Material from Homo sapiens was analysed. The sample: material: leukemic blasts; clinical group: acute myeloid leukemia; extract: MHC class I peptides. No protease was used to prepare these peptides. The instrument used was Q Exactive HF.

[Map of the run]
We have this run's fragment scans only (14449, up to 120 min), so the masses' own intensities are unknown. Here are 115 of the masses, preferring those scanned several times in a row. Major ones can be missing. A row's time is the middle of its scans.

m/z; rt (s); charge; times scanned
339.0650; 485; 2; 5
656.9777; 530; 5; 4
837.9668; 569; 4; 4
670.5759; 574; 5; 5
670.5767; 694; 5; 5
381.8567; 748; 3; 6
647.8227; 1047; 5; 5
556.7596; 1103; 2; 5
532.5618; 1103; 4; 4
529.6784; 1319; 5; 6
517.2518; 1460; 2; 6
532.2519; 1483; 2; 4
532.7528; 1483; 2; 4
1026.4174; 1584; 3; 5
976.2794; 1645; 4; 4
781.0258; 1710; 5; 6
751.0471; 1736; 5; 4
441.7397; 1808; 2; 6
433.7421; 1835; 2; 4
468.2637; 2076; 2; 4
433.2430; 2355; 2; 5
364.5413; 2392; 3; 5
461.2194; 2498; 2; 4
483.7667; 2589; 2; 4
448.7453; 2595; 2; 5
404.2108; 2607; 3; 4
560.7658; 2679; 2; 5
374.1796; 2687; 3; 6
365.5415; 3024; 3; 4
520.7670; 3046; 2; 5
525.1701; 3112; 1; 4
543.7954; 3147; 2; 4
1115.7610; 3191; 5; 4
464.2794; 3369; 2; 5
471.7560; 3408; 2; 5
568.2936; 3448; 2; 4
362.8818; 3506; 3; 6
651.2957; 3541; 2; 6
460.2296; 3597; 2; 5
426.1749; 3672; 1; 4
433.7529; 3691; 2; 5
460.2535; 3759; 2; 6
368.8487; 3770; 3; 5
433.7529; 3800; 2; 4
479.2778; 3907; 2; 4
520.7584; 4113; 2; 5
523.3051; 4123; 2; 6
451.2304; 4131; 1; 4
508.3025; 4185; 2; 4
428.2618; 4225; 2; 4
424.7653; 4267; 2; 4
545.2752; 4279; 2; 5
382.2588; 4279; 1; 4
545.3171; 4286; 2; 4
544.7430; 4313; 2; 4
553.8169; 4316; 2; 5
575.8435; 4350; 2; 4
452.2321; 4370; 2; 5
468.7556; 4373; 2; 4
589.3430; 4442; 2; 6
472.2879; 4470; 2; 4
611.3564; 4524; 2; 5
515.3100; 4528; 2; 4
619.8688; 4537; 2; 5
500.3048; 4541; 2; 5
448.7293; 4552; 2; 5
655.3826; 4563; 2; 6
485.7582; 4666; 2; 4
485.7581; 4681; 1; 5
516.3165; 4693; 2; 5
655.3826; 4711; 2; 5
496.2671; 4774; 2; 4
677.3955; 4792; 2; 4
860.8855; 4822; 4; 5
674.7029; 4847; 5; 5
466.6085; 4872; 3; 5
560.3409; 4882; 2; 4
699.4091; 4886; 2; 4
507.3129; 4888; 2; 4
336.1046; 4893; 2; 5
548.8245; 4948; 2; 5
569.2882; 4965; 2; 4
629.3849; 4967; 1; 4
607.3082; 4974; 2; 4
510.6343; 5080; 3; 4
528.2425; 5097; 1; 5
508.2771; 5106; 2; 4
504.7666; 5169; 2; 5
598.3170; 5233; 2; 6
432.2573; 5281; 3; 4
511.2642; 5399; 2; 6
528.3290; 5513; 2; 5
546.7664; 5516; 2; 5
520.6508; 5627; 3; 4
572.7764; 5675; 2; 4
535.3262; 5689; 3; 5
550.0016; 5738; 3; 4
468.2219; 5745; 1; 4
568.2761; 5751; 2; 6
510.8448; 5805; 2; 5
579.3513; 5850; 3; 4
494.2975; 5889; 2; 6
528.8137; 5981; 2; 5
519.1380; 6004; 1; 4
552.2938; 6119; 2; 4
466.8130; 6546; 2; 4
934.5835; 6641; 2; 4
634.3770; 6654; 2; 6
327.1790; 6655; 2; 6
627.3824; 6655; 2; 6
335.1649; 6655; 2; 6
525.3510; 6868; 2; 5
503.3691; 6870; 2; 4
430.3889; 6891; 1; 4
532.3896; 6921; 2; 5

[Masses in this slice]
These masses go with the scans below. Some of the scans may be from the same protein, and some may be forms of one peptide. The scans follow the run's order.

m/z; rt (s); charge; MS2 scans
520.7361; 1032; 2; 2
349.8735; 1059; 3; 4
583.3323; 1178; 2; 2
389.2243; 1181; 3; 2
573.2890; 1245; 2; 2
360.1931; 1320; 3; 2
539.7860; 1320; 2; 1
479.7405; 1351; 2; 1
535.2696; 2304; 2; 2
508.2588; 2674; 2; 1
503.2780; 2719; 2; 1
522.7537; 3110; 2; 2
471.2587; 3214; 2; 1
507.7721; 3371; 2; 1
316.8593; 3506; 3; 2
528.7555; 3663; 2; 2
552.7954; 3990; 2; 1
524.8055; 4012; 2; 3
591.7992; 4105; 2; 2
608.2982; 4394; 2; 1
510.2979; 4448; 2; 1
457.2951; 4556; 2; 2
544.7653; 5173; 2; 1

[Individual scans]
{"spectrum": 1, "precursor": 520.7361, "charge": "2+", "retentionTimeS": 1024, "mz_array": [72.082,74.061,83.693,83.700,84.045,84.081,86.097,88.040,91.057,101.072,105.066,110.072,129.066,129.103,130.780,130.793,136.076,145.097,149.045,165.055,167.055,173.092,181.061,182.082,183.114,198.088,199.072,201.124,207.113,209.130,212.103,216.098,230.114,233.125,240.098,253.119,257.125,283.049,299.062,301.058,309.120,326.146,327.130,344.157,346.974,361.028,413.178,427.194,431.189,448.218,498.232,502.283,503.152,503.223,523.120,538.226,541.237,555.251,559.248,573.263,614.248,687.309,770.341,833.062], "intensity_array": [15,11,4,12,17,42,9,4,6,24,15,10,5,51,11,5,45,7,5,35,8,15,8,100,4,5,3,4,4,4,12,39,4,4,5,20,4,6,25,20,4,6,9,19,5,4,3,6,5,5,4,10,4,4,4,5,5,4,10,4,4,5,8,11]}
Fragment matches:
  182.082 y1
  253.119 y2
  216.098 b2
  344.157 b3
  431.189 b4
  559.248 b5
  687.309 b6
  198.088 b2-H2O
  199.072 b2-NH3
  326.146 b3-H2O
  327.130 b3-NH3
  413.178 b4-H2O
  541.237 b5-H2O
  770.341 b7-H2O
  74.061 T immonium
  84.045 Q-NH3 immonium
  101.072 Q immonium
  136.076 Y immonium
Peptide: SQQSQQTAY, very high
From: AT-rich interactive domain-containing protein 1A (ARID1A, O14497)

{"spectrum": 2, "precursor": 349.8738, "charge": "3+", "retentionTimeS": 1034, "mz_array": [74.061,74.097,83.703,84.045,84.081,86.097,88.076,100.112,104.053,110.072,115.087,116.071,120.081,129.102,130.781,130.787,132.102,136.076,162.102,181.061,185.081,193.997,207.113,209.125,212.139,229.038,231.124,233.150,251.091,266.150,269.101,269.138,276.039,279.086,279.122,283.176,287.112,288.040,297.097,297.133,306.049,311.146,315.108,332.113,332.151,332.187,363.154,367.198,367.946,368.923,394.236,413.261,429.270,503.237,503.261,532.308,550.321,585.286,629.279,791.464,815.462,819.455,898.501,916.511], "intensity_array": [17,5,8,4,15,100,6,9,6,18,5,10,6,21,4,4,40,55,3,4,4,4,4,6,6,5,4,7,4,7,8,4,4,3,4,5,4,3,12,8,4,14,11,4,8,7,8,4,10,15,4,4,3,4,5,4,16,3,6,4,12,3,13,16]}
Fragment matches:
  132.102 y1
  233.150 y2
  413.261 b3
  550.321 b4
  815.462 b7
  916.511 b8
  532.308 b4-H2O
  898.501 b8-H2O
  266.150 int(PPA)
  367.198 int(PPAT)
  74.061 T immonium
  84.045 Q-NH3 immonium
  84.081 K-NH3 immonium
  86.097 L/I immonium
  110.072 H immonium
Peptide: RQKHPPATL, high
From: Lysine-specific demethylase 5C (KDM5C, P41229) (or a close relative)

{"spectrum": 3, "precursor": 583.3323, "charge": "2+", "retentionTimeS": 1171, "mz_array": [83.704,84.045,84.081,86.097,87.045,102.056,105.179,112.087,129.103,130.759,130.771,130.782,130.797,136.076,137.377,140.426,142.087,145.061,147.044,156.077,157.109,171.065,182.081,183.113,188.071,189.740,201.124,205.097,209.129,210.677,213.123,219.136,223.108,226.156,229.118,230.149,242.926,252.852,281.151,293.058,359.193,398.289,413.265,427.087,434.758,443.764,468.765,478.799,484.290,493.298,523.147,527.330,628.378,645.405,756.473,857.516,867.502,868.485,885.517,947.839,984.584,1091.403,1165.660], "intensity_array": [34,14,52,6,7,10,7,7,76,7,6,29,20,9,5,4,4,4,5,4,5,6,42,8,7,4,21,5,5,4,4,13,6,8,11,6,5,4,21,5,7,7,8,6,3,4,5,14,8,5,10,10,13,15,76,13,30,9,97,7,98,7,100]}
Fragment matches:
  182.081 y1
  281.151 y2
  398.289 b3
  527.330 b4
  628.378 b5
  756.473 b6
  885.517 b7
  984.584 b8
  867.502 b7-H2O
  868.485 b7-NH3
  857.516 a7
  1165.660 precursor
  201.124 int(EV-CO)
  229.118 int(EV)
  230.149 int(TK)
  359.193 int(KET)
  84.045 E-H2O immonium
  84.081 K-NH3 immonium
  86.097 L/I immonium
  102.056 E immonium
  112.087 R-NH3 immonium
  136.076 Y immonium
Peptide: RIKETKEVY, very high
From: RuvB-like 1 (RUVBL1, Q9Y265)

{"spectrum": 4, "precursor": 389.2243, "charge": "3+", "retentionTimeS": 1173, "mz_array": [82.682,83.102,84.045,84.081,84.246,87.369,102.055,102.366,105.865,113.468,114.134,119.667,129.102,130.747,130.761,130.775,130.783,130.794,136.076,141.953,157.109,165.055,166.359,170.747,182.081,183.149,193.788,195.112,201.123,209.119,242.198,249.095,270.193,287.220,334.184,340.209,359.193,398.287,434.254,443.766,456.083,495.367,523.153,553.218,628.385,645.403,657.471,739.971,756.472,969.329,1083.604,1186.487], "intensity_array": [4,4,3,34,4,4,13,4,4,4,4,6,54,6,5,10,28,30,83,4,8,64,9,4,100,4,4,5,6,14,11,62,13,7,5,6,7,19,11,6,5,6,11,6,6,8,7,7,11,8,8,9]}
Same neutral mass as scan 3, at another charge and at about the same time. The peaks in common include scan 3's b3, b6 and y1.
Fragment matches:
  182.081 y1
  270.193 b2
  398.287 b3
  756.472 b6
  434.254 b7-H2O++
  242.198 a2
  359.193 int(KET)
  84.045 E-H2O immonium
  84.081 K-NH3 immonium
  102.055 E immonium
  136.076 Y immonium
Peptide: RIKETKEVY, very high
From: RuvB-like 1 (RUVBL1, Q9Y265)

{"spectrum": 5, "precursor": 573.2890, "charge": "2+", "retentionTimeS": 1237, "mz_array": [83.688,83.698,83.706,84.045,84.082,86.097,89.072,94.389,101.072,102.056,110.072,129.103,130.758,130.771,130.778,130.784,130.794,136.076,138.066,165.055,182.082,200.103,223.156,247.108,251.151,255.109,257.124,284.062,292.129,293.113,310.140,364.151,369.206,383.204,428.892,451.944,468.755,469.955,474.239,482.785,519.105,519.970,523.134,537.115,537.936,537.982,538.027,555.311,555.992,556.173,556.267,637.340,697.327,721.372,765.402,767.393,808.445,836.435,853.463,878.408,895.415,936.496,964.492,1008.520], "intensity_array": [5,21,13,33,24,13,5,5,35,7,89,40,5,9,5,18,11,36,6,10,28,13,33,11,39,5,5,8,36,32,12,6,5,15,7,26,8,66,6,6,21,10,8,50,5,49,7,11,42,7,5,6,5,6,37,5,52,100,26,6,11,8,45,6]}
Fragment matches:
  182.082 y1
  310.140 y2
  895.415 y7
  1008.520 y8
  251.151 b2
  637.340 b5
  765.402 b6
  383.204 b6++
  836.435 b7
  964.492 b8
  292.129 y2-H2O
  293.113 y2-NH3
  364.151 y3-NH3
  878.408 y7-NH3
  474.239 b8-NH3++
  223.156 a2
  808.445 a7
  936.496 a8
  200.103 int(QA)
  84.045 E-H2O immonium
  86.097 L/I immonium
  101.072 Q immonium
  102.056 E immonium
  110.072 H immonium
  136.076 Y immonium
Peptide: HLRETQAQY, very high
From: Neurabin-2 (PPP1R9B, Q96SB3)

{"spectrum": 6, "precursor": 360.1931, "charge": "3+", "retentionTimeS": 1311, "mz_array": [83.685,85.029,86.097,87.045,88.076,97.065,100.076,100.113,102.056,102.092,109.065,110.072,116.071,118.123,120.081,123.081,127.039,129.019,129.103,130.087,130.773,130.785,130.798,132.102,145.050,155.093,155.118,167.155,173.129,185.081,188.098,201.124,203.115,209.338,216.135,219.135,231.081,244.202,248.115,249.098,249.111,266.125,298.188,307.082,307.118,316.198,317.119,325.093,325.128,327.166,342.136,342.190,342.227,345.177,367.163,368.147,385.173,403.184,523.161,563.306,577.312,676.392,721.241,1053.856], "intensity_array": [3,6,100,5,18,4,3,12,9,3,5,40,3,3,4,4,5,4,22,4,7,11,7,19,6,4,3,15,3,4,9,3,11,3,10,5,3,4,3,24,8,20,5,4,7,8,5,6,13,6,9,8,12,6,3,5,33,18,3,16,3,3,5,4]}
Fragment matches:
  132.102 y1
  219.135 y2
  563.306 y5
  676.392 y6
  266.125 b2
  403.184 b3
  201.124 y2-H2O
  248.115 b2-H2O
  249.098 b2-NH3
  385.173 b3-H2O
  216.135 int(SK)
  327.166 int(SKE-H2O)
  345.177 int(SKE)
  86.097 L/I immonium
  102.056 E immonium
  110.072 H immonium
Peptide: HQHLSKESL, very high
From: Chromodomain-helicase-DNA-binding protein 5 (CHD5, Q8TDI0) (or a close relative)

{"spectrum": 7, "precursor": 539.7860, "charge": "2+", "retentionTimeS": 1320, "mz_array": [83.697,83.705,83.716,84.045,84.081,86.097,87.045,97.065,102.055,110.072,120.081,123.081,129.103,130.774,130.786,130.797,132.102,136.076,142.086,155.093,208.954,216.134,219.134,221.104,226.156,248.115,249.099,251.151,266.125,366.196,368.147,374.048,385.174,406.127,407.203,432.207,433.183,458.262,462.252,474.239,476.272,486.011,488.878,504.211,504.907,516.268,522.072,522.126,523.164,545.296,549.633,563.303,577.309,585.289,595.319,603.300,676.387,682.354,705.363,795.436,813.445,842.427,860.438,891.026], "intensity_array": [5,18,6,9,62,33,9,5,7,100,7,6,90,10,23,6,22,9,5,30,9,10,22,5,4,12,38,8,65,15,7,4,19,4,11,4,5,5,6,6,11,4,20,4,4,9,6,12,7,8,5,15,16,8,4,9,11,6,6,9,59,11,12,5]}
Same neutral mass as scan 6, in a different charge state and at about the same time. Recurring here: scan 6's b2, y1, y2, y5 and y6.
Fragment matches:
  132.102 y1
  219.134 y2
  476.272 y4
  563.303 y5
  676.387 y6
  813.445 y7
  266.125 b2
  516.268 b4
  603.300 b5
  860.438 b7
  474.239 b8++
  458.262 y4-H2O
  545.296 y5-H2O
  795.436 y7-H2O
  462.252 y8-H2O++
  248.115 b2-H2O
  249.099 b2-NH3
  385.174 b3-H2O
  585.289 b5-H2O
  842.427 b7-H2O
  216.134 int(SK)
  251.151 int(HL)
  432.207 int(SKES)
  84.045 E-H2O immonium
  84.081 K-NH3 immonium
  86.097 L/I immonium
  102.055 E immonium
  110.072 H immonium
Peptide: HQHLSKESL, very high
From: Chromodomain-helicase-DNA-binding protein 5 (CHD5, Q8TDI0) (or a close relative)

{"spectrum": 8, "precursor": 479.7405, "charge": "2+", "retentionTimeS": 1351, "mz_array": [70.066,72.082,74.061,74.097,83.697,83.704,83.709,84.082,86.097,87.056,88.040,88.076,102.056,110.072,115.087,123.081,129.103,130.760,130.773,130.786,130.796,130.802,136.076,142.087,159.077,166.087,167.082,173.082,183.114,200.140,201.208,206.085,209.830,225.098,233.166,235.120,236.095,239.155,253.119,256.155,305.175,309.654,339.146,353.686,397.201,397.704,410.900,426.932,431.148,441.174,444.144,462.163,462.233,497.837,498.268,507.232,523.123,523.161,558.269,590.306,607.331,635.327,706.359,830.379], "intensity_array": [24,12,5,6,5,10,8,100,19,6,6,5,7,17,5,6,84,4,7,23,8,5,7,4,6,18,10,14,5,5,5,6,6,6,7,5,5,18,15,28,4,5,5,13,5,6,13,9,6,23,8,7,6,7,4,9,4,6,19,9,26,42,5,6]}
Fragment matches:
  166.087 y1
  253.119 y2
  558.269 y5
  830.379 y8
  200.140 b2
  498.268 b5
  635.327 b6
  706.359 b7
  353.686 b7++
  397.201 b8++
  183.114 b2-NH3
  309.654 b6-NH3++
  607.331 a6
  70.066 P immonium
  84.082 K-NH3 immonium
  87.056 N immonium
  110.072 H immonium
Peptide: KASNPHASF, very high
From: E3 ubiquitin-protein ligase RNF123 (RNF123, Q5XPI4)

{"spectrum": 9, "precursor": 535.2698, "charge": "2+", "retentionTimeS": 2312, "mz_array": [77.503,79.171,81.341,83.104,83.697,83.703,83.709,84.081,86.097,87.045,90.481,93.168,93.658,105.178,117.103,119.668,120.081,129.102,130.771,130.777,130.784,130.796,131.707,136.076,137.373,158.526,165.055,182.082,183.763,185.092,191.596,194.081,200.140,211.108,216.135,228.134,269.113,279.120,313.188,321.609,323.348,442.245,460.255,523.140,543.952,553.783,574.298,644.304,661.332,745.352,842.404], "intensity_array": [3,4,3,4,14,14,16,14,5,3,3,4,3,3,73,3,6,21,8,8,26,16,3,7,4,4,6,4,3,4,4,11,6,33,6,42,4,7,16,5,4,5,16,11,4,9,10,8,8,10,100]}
Fragment matches:
  182.082 y1
  269.113 y2
  745.352 y6
  842.404 y7
  228.134 b2
  211.108 b2-NH3
  200.140 a2
  313.188 int(PSK)
  460.255 int(PSKF)
  574.298 int(PSKFN)
  661.332 int(PSKFNS)
  84.081 K-NH3 immonium
  120.081 F immonium
  136.076 Y immonium
Peptide: VQPSKFNSY, very high
From: Lysine-specific demethylase 5C (KDM5C, P41229)

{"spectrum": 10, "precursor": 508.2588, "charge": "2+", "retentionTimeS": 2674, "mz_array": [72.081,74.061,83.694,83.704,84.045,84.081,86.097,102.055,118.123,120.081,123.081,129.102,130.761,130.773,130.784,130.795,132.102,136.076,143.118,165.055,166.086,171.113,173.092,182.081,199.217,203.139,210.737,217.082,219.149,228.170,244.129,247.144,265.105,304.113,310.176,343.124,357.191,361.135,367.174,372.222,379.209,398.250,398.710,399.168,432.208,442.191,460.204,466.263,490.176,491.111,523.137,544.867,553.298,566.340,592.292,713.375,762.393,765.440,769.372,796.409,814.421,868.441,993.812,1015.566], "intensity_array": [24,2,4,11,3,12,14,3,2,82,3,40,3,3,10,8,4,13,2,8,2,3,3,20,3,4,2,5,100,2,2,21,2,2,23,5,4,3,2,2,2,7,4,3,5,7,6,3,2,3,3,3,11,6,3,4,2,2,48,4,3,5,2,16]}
Fragment matches:
  182.081 y1
  310.176 y2
  466.263 y4
  553.298 y5
  769.372 y7
  868.441 y8
  247.144 b2
  219.149 a2
  217.082 int(SE)
  228.170 int(VK)
  244.129 int(SGV)
  304.113 int(SES)
  361.135 int(SESG)
  372.222 int(SGVK)
  72.081 V immonium
  84.045 E-H2O immonium
  84.081 K-NH3 immonium
  102.055 E immonium
  120.081 F immonium
  136.076 Y immonium
Peptide: FVSESGVKY, very high
From: Zinc finger protein 512 (ZNF512, Q96ME7)

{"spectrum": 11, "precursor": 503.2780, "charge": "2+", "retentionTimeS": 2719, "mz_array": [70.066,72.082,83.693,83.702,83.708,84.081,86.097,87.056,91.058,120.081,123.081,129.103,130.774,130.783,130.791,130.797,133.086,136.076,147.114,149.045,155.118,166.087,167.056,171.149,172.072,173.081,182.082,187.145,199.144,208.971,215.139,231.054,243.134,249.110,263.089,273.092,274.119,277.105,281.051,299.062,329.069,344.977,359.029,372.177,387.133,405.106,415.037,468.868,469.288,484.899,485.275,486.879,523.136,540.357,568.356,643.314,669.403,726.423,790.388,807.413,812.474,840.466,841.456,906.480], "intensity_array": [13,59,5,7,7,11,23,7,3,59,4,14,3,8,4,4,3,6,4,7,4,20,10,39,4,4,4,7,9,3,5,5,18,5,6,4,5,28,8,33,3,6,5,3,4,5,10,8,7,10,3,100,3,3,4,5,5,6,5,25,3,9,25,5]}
Fragment matches:
  166.087 y1
  807.413 y7
  906.480 y8
  199.144 b2
  469.288 b4
  568.356 b5
  669.403 b6
  726.423 b7
  840.466 b8
  790.388 y7-NH3
  171.149 a2
  812.474 a8
  72.082 V immonium
  87.056 N immonium
  120.081 F immonium
Peptide: VVNRVTGNF, very high
From: Lamina-associated polypeptide 2, isoforms beta/gamma (TMPO, P42167)

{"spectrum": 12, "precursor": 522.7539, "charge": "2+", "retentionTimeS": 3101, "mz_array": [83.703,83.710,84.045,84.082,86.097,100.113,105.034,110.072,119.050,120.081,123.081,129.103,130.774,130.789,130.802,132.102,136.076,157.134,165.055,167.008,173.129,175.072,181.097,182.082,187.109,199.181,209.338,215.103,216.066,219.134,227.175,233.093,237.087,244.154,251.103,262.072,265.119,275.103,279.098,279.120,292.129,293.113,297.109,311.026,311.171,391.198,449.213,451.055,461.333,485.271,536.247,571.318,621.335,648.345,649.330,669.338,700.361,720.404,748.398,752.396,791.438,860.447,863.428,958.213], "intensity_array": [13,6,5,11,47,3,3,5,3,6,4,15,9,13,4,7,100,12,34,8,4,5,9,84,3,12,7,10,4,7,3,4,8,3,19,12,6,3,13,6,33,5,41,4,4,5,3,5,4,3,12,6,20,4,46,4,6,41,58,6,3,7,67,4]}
Fragment matches:
  182.082 y1
  297.109 y2
  752.396 y6
  293.113 b2
  449.213 b3
  536.247 b4
  649.330 b5
  748.398 b6
  863.428 b7
  279.098 y2-H2O
  275.103 b2-H2O
  265.119 a2
  621.335 a5
  720.404 a6
  187.109 int(VD-CO)
  215.103 int(VD)
  84.045 E-H2O immonium
  86.097 L/I immonium
  136.076 Y immonium
Peptide: YERSIVDY, very high
From: Alpha-actinin-4 (ACTN4, O43707)

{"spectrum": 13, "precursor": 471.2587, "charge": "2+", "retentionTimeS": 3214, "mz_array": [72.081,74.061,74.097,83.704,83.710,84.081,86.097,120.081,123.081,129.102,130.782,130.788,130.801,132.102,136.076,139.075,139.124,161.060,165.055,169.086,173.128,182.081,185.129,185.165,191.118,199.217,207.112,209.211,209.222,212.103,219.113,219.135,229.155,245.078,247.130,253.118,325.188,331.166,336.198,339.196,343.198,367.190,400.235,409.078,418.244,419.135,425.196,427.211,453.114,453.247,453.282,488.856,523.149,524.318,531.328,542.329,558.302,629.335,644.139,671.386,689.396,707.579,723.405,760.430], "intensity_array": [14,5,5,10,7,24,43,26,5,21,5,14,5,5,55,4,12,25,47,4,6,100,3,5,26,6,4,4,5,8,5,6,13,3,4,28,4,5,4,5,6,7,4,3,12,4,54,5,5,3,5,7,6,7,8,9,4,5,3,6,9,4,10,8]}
Fragment matches:
  182.081 y1
  253.118 y2
  723.405 y7
  219.113 b2
  418.244 b4
  531.328 b5
  689.396 b7
  760.430 b8
  400.235 b4-H2O
  671.386 b7-H2O
  336.198 b7-H2O++
  191.118 a2
  185.129 int(AI)
  343.198 int(AIGT)
  74.061 T immonium
  84.081 K-NH3 immonium
  86.097 L/I immonium
  120.081 F immonium
  136.076 Y immonium
Peptide: AFKAIGTAY, very high
From: DnaJ homolog subfamily B member 12 (DNAJB12, Q9NXW2)

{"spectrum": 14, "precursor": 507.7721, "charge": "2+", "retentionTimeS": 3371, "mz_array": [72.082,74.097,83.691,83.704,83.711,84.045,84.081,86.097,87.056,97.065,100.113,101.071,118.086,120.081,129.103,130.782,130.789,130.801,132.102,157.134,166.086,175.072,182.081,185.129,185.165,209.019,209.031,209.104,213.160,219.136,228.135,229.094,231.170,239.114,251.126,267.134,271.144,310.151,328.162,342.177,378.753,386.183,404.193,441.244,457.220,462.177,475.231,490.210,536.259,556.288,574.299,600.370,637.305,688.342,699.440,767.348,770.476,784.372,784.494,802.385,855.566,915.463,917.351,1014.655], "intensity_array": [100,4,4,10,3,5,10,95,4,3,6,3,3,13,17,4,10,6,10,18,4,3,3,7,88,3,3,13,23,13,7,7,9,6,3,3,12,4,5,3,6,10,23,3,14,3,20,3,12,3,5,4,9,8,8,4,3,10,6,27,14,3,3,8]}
Fragment matches:
  166.086 y1
  267.134 y2
  404.193 y3
  475.231 y4
  574.299 y5
  688.342 y6
  802.385 y7
  915.463 y8
  213.160 b2
  441.244 b4
  386.183 y3-H2O
  457.220 y4-H2O
  556.288 y5-H2O
  784.372 y7-H2O
  185.165 a2
  209.104 int(AH)
  228.135 int(LN)
  229.094 int(NN)
  239.114 int(HT)
  310.151 int(AHT)
  328.162 int(NNV)
  342.177 int(LNN)
  72.082 V immonium
  86.097 L/I immonium
  87.056 N immonium
  120.081 F immonium
Peptide: VLNNVAHTF, very high
From: Glucocorticoid modulatory element-binding protein 1 (GMEB1, Q9Y692)

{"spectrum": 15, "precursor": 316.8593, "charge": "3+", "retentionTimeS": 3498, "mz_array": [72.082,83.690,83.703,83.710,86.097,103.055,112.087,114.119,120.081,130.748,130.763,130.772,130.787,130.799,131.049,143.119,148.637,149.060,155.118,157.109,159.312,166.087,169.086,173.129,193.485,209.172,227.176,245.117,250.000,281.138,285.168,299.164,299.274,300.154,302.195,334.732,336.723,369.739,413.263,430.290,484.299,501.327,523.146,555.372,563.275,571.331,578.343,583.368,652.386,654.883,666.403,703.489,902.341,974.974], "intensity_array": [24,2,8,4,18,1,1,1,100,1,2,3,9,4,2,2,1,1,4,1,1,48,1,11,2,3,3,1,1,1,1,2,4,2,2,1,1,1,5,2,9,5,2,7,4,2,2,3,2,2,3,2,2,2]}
Fragment matches:
  166.087 y1
  285.168 b2
  413.263 b3
  484.299 b4
  583.368 b5
  652.386 b6-H2O
  555.372 a5
  72.082 V immonium
  86.097 L/I immonium
  112.087 R-NH3 immonium
  120.081 F immonium
Peptide: RQKAVSLF, very high
From: Interferon alpha-inducible protein 6 (IFI6, P09912)

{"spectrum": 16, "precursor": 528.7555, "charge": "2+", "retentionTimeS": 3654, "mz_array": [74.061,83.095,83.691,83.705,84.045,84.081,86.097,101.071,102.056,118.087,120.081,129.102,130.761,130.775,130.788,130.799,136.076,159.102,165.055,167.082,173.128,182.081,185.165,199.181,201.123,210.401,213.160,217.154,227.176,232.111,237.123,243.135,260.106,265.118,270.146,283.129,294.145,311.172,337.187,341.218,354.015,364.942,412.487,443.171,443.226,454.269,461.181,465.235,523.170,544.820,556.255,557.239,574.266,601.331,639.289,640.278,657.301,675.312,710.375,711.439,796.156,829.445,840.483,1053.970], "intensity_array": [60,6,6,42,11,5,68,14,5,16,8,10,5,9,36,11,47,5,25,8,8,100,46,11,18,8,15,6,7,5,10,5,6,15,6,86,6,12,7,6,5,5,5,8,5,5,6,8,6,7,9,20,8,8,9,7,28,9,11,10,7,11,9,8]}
Fragment matches:
  182.081 y1
  283.129 y2
  710.375 y6
  260.106 b2
  461.181 b4
  574.266 b5
  675.312 b6
  265.118 y2-H2O
  465.235 y4-H2O
  443.171 b4-H2O
  556.255 b5-H2O
  557.239 b5-NH3
  657.301 b6-H2O
  101.071 a1
  232.111 a2
  173.128 int(TV-CO)
  201.123 int(TV)
  74.061 T immonium
  84.045 Q-NH3 immonium
  86.097 L/I immonium
  136.076 Y immonium
Peptide: QMSNITVTY, very high
From: Small nuclear ribonucleoprotein Sm D3 (SNRPD3, P62318)

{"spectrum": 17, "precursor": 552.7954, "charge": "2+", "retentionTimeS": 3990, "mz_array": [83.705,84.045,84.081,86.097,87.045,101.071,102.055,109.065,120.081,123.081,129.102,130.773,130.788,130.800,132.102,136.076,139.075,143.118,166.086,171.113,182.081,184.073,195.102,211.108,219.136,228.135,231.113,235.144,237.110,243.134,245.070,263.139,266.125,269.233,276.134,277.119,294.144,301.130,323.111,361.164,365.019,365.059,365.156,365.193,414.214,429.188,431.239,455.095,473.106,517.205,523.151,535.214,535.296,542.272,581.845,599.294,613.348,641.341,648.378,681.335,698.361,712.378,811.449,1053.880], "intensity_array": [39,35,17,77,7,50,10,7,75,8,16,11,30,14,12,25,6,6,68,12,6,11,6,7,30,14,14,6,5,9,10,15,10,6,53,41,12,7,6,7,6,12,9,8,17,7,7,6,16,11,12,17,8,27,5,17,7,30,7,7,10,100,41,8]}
Fragment matches:
  166.086 y1
  294.144 y2
  414.214 b3
  542.272 b4
  641.341 b5
  712.378 b6
  811.449 b7
  276.134 y2-H2O
  277.119 y2-NH3
  613.348 a5
  143.118 int(VA-CO)
  171.113 int(VA)
  228.135 int(QV)
  266.125 int(HQ)
  301.130 int(YH)
  365.193 int(HQV)
  429.188 int(YHQ)
  84.045 Q-NH3 immonium
  86.097 L/I immonium
  101.071 Q immonium
  120.081 F immonium
  136.076 Y immonium
Peptide: IYHQVAVQF, very high
From: Acetyl-CoA carboxylase 1 (ACACA, Q13085) (or a close relative)

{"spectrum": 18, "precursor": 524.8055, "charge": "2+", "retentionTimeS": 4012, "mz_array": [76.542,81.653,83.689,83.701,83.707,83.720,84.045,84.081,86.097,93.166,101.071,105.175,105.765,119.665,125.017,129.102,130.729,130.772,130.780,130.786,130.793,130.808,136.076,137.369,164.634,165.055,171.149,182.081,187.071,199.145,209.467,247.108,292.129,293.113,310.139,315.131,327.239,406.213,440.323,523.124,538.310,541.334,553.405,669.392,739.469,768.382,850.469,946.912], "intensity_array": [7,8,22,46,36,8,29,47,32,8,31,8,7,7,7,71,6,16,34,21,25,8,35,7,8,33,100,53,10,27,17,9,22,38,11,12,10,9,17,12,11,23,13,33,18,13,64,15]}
Fragment matches:
  182.081 y1
  310.139 y2
  850.469 y7
  199.145 b2
  327.239 b3
  440.323 b4
  553.405 b5
  739.469 b7
  292.129 y2-H2O
  293.113 y2-NH3
  171.149 a2
  315.131 int(GEQ)
  84.045 E-H2O immonium
  84.081 K-NH3 immonium
  86.097 L/I immonium
  101.071 Q immonium
  136.076 Y immonium
Peptide: VVKLLGEQY, very high
From: Zinc finger protein ubi-d4 (DPF2, Q92785)

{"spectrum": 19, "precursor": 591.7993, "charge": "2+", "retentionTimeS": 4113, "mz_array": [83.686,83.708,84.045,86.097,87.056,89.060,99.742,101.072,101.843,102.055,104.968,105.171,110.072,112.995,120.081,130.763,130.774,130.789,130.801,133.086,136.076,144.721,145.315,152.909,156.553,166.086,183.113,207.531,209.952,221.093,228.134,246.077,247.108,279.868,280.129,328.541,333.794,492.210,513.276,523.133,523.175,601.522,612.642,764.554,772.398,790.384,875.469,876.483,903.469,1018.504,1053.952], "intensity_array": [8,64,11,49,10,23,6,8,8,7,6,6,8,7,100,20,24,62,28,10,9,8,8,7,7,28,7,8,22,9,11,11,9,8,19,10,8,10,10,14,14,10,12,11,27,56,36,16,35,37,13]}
Fragment matches:
  166.086 y1
  280.129 y2
  228.134 b2
  513.276 b4
  790.384 b6
  903.469 b7
  875.469 a7
  84.045 E-H2O immonium
  86.097 L/I immonium
  87.056 N immonium
  101.072 Q immonium
  102.055 E immonium
  120.081 F immonium
  136.076 Y immonium
Peptide: VQREYNLNF, very high
From: FAS-associated factor 1 (FAF1, Q9UNN5)

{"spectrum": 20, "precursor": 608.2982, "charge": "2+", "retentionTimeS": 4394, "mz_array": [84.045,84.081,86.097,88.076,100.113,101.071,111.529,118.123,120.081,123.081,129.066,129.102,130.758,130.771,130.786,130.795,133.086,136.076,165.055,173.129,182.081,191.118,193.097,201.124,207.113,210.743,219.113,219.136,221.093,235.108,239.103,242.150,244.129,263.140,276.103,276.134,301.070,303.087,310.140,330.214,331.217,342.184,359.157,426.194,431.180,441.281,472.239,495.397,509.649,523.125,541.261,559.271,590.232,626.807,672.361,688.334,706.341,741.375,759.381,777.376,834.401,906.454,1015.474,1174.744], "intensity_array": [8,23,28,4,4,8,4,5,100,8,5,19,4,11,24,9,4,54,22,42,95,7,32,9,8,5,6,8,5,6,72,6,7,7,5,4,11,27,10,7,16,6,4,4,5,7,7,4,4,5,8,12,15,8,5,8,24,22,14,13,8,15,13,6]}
Fragment matches:
  182.081 y1
  239.103 y2
  310.140 y3
  1015.474 y9
  201.124 b2
  559.271 b5
  672.361 b6
  906.454 b8
  221.093 y2-H2O
  541.261 b5-H2O
  741.375 b7-H2O
  173.129 a2
  101.071 int(AG-CO)
  129.066 int(AG)
  191.118 int(FA-CO)
  207.113 int(SF-CO)
  219.113 int(FA)
  235.108 int(SF)
  244.129 int(KD)
  276.134 int(FAG)
  359.157 int(KDD)
  431.180 int(DDLS)
  472.239 int(KDDL)
  84.081 K-NH3 immonium
  86.097 L/I immonium
  120.081 F immonium
  136.076 Y immonium
Peptide: TVKDDLSFAGY, very high
From: Twinfilin-2 (TWF2, Q6IBS0)

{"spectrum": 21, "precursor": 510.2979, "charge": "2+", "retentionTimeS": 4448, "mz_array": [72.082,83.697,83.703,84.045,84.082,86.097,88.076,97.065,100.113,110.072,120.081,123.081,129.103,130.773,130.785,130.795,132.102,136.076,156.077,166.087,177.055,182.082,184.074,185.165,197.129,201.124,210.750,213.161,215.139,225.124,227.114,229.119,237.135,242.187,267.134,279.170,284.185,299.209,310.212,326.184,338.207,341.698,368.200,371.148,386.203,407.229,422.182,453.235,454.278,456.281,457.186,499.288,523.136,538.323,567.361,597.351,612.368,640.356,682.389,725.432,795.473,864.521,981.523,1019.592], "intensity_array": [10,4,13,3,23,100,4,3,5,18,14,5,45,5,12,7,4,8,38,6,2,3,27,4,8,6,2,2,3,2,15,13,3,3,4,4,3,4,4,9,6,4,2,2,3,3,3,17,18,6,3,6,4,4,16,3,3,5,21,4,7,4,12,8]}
Fragment matches:
  156.077 y1
  227.114 y2
  326.184 y3
  454.278 y4
  567.361 y5
  284.185 y5++
  682.389 y6
  341.698 y6++
  795.473 y7
  225.124 b2
  338.207 b3
  453.235 b4
  864.521 b8
  84.045 a1
  197.129 a2
  310.212 a3
  1019.592 precursor
  201.124 int(ID-CO)
  229.119 int(ID)
  242.187 int(IK)
  299.209 int(KVA)
  456.281 int(DIKV)
  72.082 V immonium
  84.082 K-NH3 immonium
  86.097 L/I immonium
  110.072 H immonium
Peptide: (-17.03)-QLIDIKVAH, very high
From: Pre-mRNA-processing factor 19 (PRPF19, Q9UMS4)

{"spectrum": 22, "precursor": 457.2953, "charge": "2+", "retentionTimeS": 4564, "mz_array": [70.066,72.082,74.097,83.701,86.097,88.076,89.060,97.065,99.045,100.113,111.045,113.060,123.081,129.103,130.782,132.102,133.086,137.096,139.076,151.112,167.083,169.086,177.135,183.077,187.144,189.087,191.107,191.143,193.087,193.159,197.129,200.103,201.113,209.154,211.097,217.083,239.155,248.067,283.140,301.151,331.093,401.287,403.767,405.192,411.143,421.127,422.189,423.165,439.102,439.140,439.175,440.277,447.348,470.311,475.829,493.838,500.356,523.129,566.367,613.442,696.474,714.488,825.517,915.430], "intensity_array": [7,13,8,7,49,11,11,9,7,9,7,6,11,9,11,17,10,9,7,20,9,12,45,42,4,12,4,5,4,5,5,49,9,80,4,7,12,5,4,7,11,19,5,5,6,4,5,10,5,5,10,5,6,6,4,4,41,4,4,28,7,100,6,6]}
Fragment matches:
  132.102 y1
  401.287 y3
  500.356 y4
  613.442 y5
  714.488 y6
  200.103 b2
  301.151 b3
  696.474 y6-H2O
  825.517 y7-NH3
  183.077 b2-NH3
  283.140 b3-H2O
  470.311 int(TLVR)
  72.082 V immonium
  86.097 L/I immonium
Peptide: AQTLVRIL, very high
From: Interleukin enhancer-binding factor 2 (ILF2, Q12905)

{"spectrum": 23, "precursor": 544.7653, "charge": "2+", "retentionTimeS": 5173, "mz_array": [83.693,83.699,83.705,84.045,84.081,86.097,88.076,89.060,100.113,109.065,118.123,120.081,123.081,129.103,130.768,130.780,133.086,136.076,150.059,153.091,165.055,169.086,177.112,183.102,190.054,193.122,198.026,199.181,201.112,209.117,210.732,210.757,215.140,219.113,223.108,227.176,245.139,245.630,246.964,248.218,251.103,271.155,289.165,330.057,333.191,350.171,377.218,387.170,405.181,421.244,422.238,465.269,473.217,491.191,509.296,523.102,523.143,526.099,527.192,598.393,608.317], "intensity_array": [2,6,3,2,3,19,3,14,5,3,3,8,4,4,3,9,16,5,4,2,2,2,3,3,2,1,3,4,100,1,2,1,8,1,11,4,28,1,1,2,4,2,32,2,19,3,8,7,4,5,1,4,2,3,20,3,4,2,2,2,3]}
Fragment matches:
  223.108 y2
  422.238 y4
  608.317 y5
  251.103 b2
  350.171 b3
  84.081 K-NH3 immonium
  120.081 F immonium
  136.076 Y immonium
Peptide: SYVMWKAGF, high
From: Integrin alpha-4 (ITGA4, P13612)

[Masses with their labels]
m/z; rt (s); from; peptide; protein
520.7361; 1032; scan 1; SQQSQQTAY; ARID1A
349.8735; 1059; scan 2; RQKHPPATL; KDM5C (or a close relative)
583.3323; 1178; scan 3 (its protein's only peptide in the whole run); RIKETKEVY; RUVBL1 (rests on one peptide)
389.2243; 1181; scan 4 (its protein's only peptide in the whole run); RIKETKEVY; RUVBL1 (rests on one peptide)
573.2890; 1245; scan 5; HLRETQAQY; PPP1R9B
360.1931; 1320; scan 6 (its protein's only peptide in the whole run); HQHLSKESL; CHD5 (or a close relative) (rests on one peptide)
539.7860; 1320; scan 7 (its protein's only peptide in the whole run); HQHLSKESL; CHD5 (or a close relative) (rests on one peptide)
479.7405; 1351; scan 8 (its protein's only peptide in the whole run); KASNPHASF; RNF123 (rests on one peptide)
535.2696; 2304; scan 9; VQPSKFNSY; KDM5C
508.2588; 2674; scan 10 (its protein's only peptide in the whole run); FVSESGVKY; ZNF512 (rests on one peptide)
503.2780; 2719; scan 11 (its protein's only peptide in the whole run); VVNRVTGNF; TMPO (rests on one peptide)
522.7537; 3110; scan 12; YERSIVDY; ACTN4
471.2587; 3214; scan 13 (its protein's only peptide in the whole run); AFKAIGTAY; DNAJB12 (rests on one peptide)
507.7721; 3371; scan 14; VLNNVAHTF; GMEB1
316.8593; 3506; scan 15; RQKAVSLF; IFI6
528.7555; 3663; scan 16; QMSNITVTY; SNRPD3
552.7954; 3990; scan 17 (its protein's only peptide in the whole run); IYHQVAVQF; ACACA (or a close relative) (rests on one peptide)
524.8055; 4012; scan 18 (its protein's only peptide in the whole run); VVKLLGEQY; DPF2 (rests on one peptide)
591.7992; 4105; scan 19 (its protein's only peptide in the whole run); VQREYNLNF; FAF1 (rests on one peptide)
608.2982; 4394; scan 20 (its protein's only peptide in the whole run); TVKDDLSFAGY; TWF2 (rests on one peptide)
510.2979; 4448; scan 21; (-17.03)-QLIDIKVAH; PRPF19
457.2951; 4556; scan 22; AQTLVRIL; ILF2
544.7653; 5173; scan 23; SYVMWKAGF; ITGA4

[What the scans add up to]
- Scans 2 and 9: 2 peptides of Lysine-specific demethylase 5C (KDM5C, P41229). These scans cover residues 201-209 and 994-1002 of its 1560 residues. 1 of the peptides could also come from a close relative.